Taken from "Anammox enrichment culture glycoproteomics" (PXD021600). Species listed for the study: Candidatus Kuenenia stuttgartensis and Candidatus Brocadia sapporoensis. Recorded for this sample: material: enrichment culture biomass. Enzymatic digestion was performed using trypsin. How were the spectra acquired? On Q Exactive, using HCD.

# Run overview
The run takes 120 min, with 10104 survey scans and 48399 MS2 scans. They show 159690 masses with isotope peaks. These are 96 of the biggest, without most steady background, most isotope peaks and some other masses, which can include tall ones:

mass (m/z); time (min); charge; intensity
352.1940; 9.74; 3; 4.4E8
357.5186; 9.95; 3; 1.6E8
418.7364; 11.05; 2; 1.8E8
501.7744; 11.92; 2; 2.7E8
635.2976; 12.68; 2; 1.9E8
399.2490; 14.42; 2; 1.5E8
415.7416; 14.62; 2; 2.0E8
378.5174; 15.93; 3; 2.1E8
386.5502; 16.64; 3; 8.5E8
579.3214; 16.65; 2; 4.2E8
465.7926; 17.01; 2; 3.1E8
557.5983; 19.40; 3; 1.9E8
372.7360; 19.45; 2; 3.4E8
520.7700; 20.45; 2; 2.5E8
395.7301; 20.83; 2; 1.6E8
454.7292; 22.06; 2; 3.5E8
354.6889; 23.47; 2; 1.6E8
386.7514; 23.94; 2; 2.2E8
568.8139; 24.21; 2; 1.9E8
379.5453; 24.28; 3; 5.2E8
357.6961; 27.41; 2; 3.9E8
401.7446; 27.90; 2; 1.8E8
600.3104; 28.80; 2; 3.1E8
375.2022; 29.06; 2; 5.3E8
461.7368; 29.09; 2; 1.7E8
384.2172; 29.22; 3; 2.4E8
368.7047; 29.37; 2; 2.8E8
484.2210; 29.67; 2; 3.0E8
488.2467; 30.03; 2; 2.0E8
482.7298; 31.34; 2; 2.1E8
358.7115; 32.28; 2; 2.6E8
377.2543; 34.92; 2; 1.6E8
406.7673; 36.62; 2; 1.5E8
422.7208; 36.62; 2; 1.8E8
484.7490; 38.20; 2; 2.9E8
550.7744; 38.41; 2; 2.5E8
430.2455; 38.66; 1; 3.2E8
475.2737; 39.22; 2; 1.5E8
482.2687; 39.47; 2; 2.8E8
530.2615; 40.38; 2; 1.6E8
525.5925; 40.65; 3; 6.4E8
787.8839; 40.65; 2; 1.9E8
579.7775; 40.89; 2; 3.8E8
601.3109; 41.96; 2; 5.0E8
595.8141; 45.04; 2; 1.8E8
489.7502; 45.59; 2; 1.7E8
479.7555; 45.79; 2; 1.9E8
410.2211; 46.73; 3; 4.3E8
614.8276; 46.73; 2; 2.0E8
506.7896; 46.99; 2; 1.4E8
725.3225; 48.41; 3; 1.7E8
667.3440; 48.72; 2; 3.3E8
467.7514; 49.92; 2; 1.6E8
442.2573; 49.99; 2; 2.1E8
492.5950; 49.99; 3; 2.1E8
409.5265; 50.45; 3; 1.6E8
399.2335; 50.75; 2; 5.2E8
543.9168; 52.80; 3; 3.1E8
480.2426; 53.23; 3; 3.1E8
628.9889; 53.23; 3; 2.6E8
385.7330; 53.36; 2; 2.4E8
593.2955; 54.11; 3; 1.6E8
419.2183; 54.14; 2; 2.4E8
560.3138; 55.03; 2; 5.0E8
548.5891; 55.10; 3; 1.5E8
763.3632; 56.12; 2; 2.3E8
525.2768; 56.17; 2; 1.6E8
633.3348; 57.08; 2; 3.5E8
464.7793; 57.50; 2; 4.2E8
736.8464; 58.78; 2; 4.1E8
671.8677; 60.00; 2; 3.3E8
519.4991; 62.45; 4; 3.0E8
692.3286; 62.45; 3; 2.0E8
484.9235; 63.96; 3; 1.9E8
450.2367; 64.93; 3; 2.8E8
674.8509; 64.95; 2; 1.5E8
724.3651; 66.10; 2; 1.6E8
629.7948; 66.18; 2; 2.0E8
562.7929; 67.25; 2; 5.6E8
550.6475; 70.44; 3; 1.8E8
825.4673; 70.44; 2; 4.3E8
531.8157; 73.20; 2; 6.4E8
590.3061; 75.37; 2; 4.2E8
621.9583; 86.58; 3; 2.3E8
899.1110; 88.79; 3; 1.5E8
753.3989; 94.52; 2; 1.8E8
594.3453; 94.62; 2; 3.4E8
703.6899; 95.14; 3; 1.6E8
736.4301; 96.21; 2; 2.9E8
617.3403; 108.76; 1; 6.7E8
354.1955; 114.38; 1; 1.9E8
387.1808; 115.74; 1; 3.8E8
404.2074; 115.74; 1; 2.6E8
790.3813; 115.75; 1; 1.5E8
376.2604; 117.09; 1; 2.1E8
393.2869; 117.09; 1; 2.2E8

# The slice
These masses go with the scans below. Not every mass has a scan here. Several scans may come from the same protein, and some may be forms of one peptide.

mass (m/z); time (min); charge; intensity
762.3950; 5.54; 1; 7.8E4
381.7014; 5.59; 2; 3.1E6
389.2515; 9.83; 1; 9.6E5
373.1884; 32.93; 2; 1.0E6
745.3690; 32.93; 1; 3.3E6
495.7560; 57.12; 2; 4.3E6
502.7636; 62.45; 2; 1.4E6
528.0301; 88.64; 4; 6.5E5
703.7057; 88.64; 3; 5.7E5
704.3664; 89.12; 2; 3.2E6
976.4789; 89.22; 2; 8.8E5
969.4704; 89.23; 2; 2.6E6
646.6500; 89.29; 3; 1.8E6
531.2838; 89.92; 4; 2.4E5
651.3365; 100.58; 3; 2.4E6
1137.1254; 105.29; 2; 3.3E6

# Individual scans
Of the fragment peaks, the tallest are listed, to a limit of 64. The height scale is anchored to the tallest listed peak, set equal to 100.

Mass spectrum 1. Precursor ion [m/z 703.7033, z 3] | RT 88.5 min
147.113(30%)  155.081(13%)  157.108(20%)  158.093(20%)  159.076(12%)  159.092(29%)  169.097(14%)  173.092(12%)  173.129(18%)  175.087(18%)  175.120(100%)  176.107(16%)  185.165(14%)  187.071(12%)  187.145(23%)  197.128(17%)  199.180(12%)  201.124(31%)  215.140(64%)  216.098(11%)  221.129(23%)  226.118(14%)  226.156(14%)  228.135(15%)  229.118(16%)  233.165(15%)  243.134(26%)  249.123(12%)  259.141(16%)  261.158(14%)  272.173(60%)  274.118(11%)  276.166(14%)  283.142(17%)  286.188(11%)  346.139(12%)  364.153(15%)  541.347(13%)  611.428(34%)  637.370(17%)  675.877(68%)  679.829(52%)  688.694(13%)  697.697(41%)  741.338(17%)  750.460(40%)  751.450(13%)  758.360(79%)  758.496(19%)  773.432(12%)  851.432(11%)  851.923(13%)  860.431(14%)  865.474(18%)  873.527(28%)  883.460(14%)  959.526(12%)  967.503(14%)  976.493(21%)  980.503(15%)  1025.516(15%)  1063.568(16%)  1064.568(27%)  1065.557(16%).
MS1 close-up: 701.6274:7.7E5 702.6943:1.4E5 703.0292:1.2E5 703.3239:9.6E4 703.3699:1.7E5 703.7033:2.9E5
Peaks accounted for: y1-H2O 157.108, y1-NH3 158.093, imm(W) 159.092, y1 175.120, int(IT-CO) 187.145, int(IT-H2O) 197.128, int(DI-CO) 201.124, int(IT) 215.140, int(FT-CO) 221.129, int(DI) 229.118, int(IF-CO) 233.165, int(FT) 249.123, y2-NH3 259.141, int(IF) 261.158, int(WS) 274.118, y2 276.166, y5 637.370, y11^2 675.877, b11^2 679.829, prec-NH3^3 697.697, b6-NH3 741.338, y6 750.460, b6 758.360, b14-H2O^2 851.432, b14-NH3^2 851.923, b14^2 860.431, y7 865.474, y15^2 883.460, b16^2 967.503, y16^2 976.493, y8 980.503
Suggested sequence: RWSVNDITRDDIFTLTR picked at isotope +1 [99%]

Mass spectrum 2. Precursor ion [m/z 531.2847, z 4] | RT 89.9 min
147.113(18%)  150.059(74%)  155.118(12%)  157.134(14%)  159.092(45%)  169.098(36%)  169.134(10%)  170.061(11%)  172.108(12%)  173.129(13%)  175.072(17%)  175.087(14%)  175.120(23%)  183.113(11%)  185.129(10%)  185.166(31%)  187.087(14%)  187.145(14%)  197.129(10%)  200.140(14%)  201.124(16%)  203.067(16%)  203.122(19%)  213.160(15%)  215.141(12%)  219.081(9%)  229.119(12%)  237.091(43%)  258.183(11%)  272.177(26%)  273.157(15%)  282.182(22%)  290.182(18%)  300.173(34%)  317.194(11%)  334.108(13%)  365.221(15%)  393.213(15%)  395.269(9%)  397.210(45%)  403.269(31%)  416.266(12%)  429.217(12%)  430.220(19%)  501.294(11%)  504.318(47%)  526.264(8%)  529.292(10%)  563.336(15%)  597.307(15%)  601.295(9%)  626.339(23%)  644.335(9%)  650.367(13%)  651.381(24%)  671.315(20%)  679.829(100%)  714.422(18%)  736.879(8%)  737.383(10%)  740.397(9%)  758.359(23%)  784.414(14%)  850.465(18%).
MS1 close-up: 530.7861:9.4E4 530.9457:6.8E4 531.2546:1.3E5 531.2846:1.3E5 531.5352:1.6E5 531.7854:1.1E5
Peaks accounted for: imm(W) 159.092, y1-NH3 172.108, y2-H2O 272.177, y2-NH3 273.157, y2 290.182, y5-H2O^2 317.194, y3 403.269, b3 430.220, a4 501.294, y4 504.318, b4 529.292, y10^2 626.339, y5 651.381, b11-NH3^2 671.315, b11^2 679.829, y12^2 740.397, b6 758.359
Suggested sequence: RWSVNDITRDDIFTLTR[+14.0157] [80%]

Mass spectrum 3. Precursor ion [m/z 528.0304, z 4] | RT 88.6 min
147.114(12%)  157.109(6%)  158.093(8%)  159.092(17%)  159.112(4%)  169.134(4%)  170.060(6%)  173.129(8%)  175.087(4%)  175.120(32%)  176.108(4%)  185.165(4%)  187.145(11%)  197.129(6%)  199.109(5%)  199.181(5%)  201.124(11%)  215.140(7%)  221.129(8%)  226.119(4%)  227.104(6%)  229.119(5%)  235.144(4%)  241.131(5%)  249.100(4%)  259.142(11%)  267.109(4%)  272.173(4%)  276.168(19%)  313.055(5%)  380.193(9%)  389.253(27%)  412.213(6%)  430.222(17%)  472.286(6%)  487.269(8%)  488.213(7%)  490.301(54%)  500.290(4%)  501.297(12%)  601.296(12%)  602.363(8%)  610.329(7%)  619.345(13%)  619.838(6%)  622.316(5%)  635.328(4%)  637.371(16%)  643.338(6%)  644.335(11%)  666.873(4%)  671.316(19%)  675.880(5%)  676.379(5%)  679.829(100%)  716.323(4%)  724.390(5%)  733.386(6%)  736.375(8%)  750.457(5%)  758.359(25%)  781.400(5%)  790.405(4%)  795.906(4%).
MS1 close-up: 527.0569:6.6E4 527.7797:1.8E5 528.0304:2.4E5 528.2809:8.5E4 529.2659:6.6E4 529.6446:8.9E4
Peaks accounted for: y1-H2O 157.109, y1-NH3 158.093, imm(W) 159.092, y1 175.120, int(IT-CO) 187.145, int(IT-H2O) 197.129, int(DI-CO) 201.124, int(IT) 215.140, int(DI) 229.119, y2-NH3 259.142, y2 276.168, y3 389.253, b3-H2O 412.213, b3 430.222, y4-H2O 472.286, int(TRDD) 488.213, y4 490.301, y10-H2O^2 610.329, b10^2 622.316, y5 637.371, b5 643.338, b5 isotope 644.335, y11-H2O^2 666.873, b11-NH3^2 671.316, y11^2 675.880, y11^2 isotope 676.379, b11^2 679.829, y12-H2O^2 724.390, y12^2 733.386, b12^2 736.375, y6 750.457, b6 758.359, y13-H2O^2 781.400, y13^2 790.405
Suggested sequence: RWSVNDITRDDIFTLTR picked at isotope +1 [99%]

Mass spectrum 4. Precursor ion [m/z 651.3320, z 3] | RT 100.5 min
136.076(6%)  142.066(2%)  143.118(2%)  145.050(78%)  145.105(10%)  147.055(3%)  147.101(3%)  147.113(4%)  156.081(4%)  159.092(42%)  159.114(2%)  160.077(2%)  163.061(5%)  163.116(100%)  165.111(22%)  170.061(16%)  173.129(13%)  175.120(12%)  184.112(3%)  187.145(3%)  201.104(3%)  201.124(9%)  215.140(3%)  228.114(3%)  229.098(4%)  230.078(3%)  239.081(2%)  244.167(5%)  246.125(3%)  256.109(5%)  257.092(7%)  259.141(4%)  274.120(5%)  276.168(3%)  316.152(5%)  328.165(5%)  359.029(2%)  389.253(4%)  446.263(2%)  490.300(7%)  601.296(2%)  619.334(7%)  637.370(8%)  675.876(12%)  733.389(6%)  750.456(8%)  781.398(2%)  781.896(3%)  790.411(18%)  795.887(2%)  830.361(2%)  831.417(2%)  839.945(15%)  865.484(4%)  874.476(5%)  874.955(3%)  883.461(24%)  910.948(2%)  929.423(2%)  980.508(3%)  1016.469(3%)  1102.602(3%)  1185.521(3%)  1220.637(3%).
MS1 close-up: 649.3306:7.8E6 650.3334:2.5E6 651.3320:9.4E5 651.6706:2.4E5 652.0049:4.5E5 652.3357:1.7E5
Peaks accounted for: imm(W) 159.092, y1 175.120, a2 246.125, b2-H2O 256.109, y2-NH3 259.141, b2 274.120, y2 276.168, y3 389.253, y4 490.300, y10^2 619.334, y5 637.370, y11^2 675.876, y12^2 733.389, y6 750.456, y13-NH3^2 781.896, y13^2 790.411, y14^2 839.945, y7 865.484, y15-NH3^2 874.955, y15^2 883.461, y8 980.508, b10-NH3 1185.521, y10-NH3 1220.637
Suggested sequence: WSVNDITRDDIFTLTR [90%]

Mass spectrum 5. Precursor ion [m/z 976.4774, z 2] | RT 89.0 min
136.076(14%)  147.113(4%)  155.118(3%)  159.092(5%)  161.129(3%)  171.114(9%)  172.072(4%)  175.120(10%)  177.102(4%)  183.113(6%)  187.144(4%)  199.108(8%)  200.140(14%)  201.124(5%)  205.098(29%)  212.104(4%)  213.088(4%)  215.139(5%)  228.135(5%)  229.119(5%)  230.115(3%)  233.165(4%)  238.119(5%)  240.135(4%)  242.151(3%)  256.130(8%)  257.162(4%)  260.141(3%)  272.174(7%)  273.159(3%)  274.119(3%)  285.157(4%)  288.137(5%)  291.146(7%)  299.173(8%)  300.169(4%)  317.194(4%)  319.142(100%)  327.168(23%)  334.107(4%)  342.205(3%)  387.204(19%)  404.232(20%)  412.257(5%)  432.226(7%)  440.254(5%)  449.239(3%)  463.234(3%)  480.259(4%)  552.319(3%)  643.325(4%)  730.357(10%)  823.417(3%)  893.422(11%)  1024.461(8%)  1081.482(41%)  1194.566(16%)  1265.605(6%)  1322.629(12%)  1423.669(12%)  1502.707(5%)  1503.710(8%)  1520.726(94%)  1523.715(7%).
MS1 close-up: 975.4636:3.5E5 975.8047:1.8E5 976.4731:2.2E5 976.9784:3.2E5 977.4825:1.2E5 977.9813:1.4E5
Peaks accounted for: imm(Y) 136.076, int(IG) 171.114, int(GN) 172.072, a2 177.102, int(PT) 199.108, int(NI-CO) 200.140, b2 205.098, int(TGA-H2O) 212.104, int(NI) 228.135, int(TGA) 230.115, int(PTG-H2O) 238.119, int(GAI) 242.151, int(PTG) 256.130, int(GNI) 285.157, a3 291.146, int(GAIG) 299.173, y2-NH3 300.169, y2 317.194, b3 319.142, int(PTGA) 327.168, a4 404.232, b4 432.226, int(PTGAI) 440.254, y3-NH3 463.234, y3 480.259, y4 643.325, y5 730.357, y6 893.422, y7 1024.461, y8 1081.482, y9 1194.566, y10 1265.605, y11 1322.629, y12 1423.669, y13-H2O 1502.707, y13-NH3 1503.710, y13 1520.726
Suggested sequence: FGNIPTGAIGMYSYYQR[+14.0157] [55%]

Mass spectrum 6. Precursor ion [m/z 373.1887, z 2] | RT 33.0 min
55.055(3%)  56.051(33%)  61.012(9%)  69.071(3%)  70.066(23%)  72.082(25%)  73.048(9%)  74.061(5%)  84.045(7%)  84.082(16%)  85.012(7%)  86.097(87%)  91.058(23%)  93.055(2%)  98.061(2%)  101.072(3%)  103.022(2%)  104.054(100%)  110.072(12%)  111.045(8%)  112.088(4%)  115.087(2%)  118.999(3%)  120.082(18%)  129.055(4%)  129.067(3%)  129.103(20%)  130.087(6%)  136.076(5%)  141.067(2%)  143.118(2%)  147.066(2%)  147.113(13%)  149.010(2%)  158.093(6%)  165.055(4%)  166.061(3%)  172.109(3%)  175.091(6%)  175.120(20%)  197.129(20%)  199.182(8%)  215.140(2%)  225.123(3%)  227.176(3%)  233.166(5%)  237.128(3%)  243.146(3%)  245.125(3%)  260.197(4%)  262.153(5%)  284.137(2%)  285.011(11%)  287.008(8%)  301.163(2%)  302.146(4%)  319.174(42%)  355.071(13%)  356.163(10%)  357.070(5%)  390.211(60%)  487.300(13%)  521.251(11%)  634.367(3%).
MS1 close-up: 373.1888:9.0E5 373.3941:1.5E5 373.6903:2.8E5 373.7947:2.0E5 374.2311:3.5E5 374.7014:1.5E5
Peaks accounted for: a1 84.045, imm(L/I) 86.097, imm(Q) 101.072, imm(M) 104.054, imm(R-NH3) 112.088, int(AG) 129.067, y1-NH3 158.093, y1 175.120, a2 197.129, b2 225.123, y2-NH3 245.125, y2 262.153, y3-H2O 301.163, y3-NH3 302.146, y3 319.174, b3 356.163, y4 390.211, y5 521.251
Suggested sequence: [-17.0265]-QLMAGSR [99%]

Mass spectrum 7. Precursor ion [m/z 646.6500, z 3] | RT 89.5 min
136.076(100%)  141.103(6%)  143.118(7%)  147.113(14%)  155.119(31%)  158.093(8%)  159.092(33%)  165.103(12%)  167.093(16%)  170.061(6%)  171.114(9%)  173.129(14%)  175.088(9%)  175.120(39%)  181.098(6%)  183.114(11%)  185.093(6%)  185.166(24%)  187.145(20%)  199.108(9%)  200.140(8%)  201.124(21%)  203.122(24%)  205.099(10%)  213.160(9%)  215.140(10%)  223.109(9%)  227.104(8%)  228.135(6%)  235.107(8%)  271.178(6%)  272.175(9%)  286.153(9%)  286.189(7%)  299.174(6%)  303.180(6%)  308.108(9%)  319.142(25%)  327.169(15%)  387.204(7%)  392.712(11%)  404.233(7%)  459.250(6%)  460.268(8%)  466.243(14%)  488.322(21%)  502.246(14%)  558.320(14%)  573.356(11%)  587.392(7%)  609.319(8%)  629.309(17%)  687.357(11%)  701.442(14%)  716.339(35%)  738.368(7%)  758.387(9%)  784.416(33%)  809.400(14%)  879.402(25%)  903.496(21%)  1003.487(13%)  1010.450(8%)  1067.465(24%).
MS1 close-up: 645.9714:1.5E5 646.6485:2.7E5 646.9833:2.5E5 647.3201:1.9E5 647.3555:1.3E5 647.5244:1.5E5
Peaks accounted for: imm(Y) 136.076, y1-NH3 158.093, y1 175.120, b2 205.099, y2-NH3 286.153, int(GAIG) 299.174, y2 303.180, b3 319.142, int(PTGA) 327.169, y3 466.243, y4 629.309, b7 687.357, y5 716.339, b8 758.387, y6 879.402, y7 1010.450, y8 1067.465
Suggested sequence: FGNIPTGAIGMYSYYQR [99%]

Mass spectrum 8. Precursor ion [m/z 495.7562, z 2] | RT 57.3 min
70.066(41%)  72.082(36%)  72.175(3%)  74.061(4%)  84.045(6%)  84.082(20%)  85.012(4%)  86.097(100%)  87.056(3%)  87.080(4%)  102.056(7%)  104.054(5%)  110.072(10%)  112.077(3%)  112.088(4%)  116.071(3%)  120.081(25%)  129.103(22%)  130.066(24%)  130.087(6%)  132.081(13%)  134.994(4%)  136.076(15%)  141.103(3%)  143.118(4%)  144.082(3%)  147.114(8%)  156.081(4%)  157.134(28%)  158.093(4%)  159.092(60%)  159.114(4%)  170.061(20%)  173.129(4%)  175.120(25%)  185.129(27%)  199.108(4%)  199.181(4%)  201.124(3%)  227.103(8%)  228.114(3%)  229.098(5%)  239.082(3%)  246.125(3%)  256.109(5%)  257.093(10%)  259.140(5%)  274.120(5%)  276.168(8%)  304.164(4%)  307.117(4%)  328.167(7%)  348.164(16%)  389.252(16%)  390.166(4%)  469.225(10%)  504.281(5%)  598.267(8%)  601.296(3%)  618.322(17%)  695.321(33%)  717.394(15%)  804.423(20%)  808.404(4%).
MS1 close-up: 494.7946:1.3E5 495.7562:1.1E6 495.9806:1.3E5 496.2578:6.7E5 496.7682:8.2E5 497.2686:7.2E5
Against scan 4, the neutral mass is about 961.48 Da lighter. Recurring here: that scan's b2, y1, y2 and y3.
Peaks accounted for: imm(V) 72.082, imm(T) 74.061, imm(L/I) 86.097, imm(N) 87.056, imm(R-NH3) 112.088, y1-NH3 158.093, imm(W) 159.092, y1 175.120, a2 246.125, b2-H2O 256.109, y2-NH3 259.140, b2 274.120, y2 276.168, y3 389.252, b4-H2O 469.225, y4 504.281, y5-NH3 601.296, y5 618.322, y6 717.394, y7 804.423
Suggested sequence: WSVNDITR [99%]

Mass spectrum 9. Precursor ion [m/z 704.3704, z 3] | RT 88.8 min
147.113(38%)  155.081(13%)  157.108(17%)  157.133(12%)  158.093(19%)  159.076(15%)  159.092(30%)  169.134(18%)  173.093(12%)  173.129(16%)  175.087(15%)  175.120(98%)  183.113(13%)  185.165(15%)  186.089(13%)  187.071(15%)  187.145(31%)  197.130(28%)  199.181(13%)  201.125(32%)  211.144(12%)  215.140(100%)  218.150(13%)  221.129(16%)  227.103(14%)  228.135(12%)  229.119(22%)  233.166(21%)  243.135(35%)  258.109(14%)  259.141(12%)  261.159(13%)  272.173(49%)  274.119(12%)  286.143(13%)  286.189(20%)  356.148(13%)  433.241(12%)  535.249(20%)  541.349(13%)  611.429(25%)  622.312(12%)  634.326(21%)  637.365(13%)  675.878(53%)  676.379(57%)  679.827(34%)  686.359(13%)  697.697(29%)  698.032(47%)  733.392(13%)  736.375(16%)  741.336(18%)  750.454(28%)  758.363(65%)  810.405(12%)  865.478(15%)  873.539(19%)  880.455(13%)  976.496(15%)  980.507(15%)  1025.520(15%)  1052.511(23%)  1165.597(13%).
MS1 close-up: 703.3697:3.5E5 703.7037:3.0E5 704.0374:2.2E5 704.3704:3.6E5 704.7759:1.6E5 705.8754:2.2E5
Peaks accounted for: y1-H2O 157.108, y1-NH3 158.093, imm(W) 159.092, y1 175.120, y2-NH3 259.141, y7^2 433.241, b10^2 622.312, y5 637.365, y11^2 675.878, y11^2 isotope 676.379, b11^2 679.827, prec-NH3^3 697.697, prec-NH3^3 isotope 698.032, y12^2 733.392, b12^2 736.375, b6-NH3 741.336, y6 750.454, b6 758.363, y7 865.478, y16^2 976.496, y8 980.507
Suggested sequence: RWSVNDITRDDIFTLTR picked at isotope +3 [99%]

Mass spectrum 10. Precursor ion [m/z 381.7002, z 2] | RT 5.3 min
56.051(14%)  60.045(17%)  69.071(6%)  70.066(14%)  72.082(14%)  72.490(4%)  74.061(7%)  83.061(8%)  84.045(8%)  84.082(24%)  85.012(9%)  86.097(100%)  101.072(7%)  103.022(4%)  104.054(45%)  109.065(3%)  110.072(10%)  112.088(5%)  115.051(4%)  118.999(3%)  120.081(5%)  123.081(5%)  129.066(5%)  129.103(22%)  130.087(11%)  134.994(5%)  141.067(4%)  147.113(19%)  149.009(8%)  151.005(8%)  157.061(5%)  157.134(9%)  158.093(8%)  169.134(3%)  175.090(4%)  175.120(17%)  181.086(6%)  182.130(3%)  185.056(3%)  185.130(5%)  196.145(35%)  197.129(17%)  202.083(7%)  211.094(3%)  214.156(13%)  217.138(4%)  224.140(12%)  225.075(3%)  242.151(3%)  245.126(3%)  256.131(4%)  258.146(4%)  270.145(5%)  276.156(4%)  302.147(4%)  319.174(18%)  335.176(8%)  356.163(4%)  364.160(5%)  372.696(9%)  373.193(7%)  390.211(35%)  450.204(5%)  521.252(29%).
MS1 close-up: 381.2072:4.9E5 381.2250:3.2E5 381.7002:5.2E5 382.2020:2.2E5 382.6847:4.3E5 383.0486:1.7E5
Compared with scan 6, the neutral mass is about 17.02 Da heavier. Recurring here: scan 6's y1, y3, y4 and y5. Moved by the same mass: scan 6's b2 to 242.151, b3 to 373.193.
Peaks accounted for: imm(S) 60.045, imm(Q-NH3) 84.045, imm(L/I) 86.097, a1 101.072, imm(M) 104.054, imm(R-NH3) 112.088, int(AG) 129.066, y1-NH3 158.093, y1 175.120, a2 214.156, b2-H2O 224.140, b2 242.151, y2-NH3 245.126, y3-NH3 302.147, y3 319.174, b3-NH3 356.163, prec-H2O^2 372.696, b3 373.193, y4 390.211, y5 521.252
Suggested sequence: QLMAGSR [98%]

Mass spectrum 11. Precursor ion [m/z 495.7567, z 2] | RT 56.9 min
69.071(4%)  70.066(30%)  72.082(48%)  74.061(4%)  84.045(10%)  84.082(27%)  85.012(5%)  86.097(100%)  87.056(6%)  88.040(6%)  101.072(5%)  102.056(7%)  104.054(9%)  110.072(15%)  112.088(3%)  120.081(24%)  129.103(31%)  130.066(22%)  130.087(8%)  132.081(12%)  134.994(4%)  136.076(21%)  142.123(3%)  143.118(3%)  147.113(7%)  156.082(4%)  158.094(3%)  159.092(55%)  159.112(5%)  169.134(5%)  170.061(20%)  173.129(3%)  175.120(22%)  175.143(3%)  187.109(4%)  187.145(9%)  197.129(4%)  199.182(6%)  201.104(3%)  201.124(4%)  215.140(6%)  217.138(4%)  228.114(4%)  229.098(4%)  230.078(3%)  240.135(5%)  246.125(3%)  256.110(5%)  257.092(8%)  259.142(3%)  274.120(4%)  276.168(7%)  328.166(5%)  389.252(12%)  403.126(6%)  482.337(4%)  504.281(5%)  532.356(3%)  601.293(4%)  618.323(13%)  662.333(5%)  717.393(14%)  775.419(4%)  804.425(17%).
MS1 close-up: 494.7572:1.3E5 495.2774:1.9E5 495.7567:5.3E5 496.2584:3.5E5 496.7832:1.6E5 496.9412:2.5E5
The same precursor as scan 8 and at about the same time. The peaks in common include scan 8's b2, y1, y2, y3, y4, y5, y6 and y7.
Peaks accounted for: imm(V) 72.082, imm(T) 74.061, imm(L/I) 86.097, imm(N) 87.056, imm(D) 88.040, imm(R-NH3) 112.088, y1-NH3 158.094, imm(W) 159.092, int(SV-CO) 159.112, y1 175.120, int(SV) 187.109, int(IT-CO) 187.145, int(IT-H2O) 197.129, int(IT) 215.140, int(ND) 230.078, a2 246.125, b2-H2O 256.110, y2-NH3 259.142, b2 274.120, y2 276.168, y3 389.252, y4 504.281, y5-NH3 601.293, y5 618.323, y6 717.393, y7 804.425
Suggested sequence: WSVNDITR [99%]

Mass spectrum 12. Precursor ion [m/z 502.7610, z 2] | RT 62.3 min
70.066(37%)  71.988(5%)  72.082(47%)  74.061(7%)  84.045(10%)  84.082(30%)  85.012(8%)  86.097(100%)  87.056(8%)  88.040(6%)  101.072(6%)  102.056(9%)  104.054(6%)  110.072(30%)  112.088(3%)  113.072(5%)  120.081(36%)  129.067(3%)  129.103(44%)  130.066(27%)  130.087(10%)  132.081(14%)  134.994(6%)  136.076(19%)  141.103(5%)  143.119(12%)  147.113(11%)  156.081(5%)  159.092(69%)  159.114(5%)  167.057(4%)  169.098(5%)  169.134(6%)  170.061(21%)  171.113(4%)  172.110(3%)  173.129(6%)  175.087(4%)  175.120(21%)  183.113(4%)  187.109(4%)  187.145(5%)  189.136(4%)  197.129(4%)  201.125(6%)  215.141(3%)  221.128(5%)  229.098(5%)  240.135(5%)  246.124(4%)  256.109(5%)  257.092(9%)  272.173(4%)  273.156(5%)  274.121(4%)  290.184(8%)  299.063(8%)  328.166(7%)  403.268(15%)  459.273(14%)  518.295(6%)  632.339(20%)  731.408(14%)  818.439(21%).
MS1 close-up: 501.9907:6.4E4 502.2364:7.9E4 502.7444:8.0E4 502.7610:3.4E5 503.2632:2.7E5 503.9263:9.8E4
Compared with scan 11, this peptide measures about 14.01 Da heavier. The peaks in common include that scan's b2. Moved by the same mass: scan 11's y2 to 290.184, y3 to 403.268, y4 to 518.295, y5 to 632.339, y6 to 731.408.
Peaks accounted for: imm(V) 72.082, imm(T) 74.061, imm(L/I) 86.097, imm(N) 87.056, imm(D) 88.040, imm(W) 159.092, y1-NH3 172.110, y1 189.136, a2 246.124, b2-H2O 256.109, y2-H2O 272.173, y2-NH3 273.156, b2 274.121, y2 290.184, y3 403.268, y4 518.295, y5 632.339, y6 731.408, y7 818.439
Suggested sequence: WSVNDITR[+14.0157] [85%]

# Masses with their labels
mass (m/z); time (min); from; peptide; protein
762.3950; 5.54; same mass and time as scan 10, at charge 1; QLMAGSR; Glutamate synthase (NADPH) large chain (Q1PYI0)
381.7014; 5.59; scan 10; QLMAGSR; Glutamate synthase (NADPH) large chain (Q1PYI0)
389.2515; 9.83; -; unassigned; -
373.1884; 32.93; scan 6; [-17.0265]-QLMAGSR; Glutamate synthase (NADPH) large chain (Q1PYI0)
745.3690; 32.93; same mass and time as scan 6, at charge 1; [-17.0265]-QLMAGSR; Glutamate synthase (NADPH) large chain (Q1PYI0)
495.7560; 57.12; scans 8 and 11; WSVNDITR; Glutamate synthase (NADPH) large chain (Q1PYI0)
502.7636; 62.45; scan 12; WSVNDITR[+14.0157]; Glutamate synthase (NADPH) large chain (Q1PYI0)
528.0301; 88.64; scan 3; RWSVNDITRDDIFTLTR picked at isotope +1; Glutamate synthase (NADPH) large chain (Q1PYI0)
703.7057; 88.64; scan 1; RWSVNDITRDDIFTLTR picked at isotope +1; Glutamate synthase (NADPH) large chain (Q1PYI0)
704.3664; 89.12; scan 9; RWSVNDITRDDIFTLTR picked at isotope +3; Glutamate synthase (NADPH) large chain (Q1PYI0)
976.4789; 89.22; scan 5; FGNIPTGAIGMYSYYQR[+14.0157] (uncertain); Glutamate synthase (NADPH) large chain (Q1PYI0), if the peptide is right
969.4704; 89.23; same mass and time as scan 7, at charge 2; FGNIPTGAIGMYSYYQR; Glutamate synthase (NADPH) large chain (Q1PYI0)
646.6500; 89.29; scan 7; FGNIPTGAIGMYSYYQR; Glutamate synthase (NADPH) large chain (Q1PYI0)
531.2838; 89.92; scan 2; RWSVNDITRDDIFTLTR[+14.0157] (uncertain); Glutamate synthase (NADPH) large chain (Q1PYI0), if the peptide is right
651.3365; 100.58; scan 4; WSVNDITRDDIFTLTR; Glutamate synthase (NADPH) large chain (Q1PYI0)
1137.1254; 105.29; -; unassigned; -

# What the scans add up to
- Scans 1, 3, 4, 6, 7, 8, 9, 10, 11 and 12: 5 peptides of Glutamate synthase (NADPH) large chain (KsCSTR_11170, Q1PYI0, Kuenenia stuttgartiensis). These scans cover residues 454-470 and 477-500 of its 525 residues. Scans 2 and 5 may belong here too.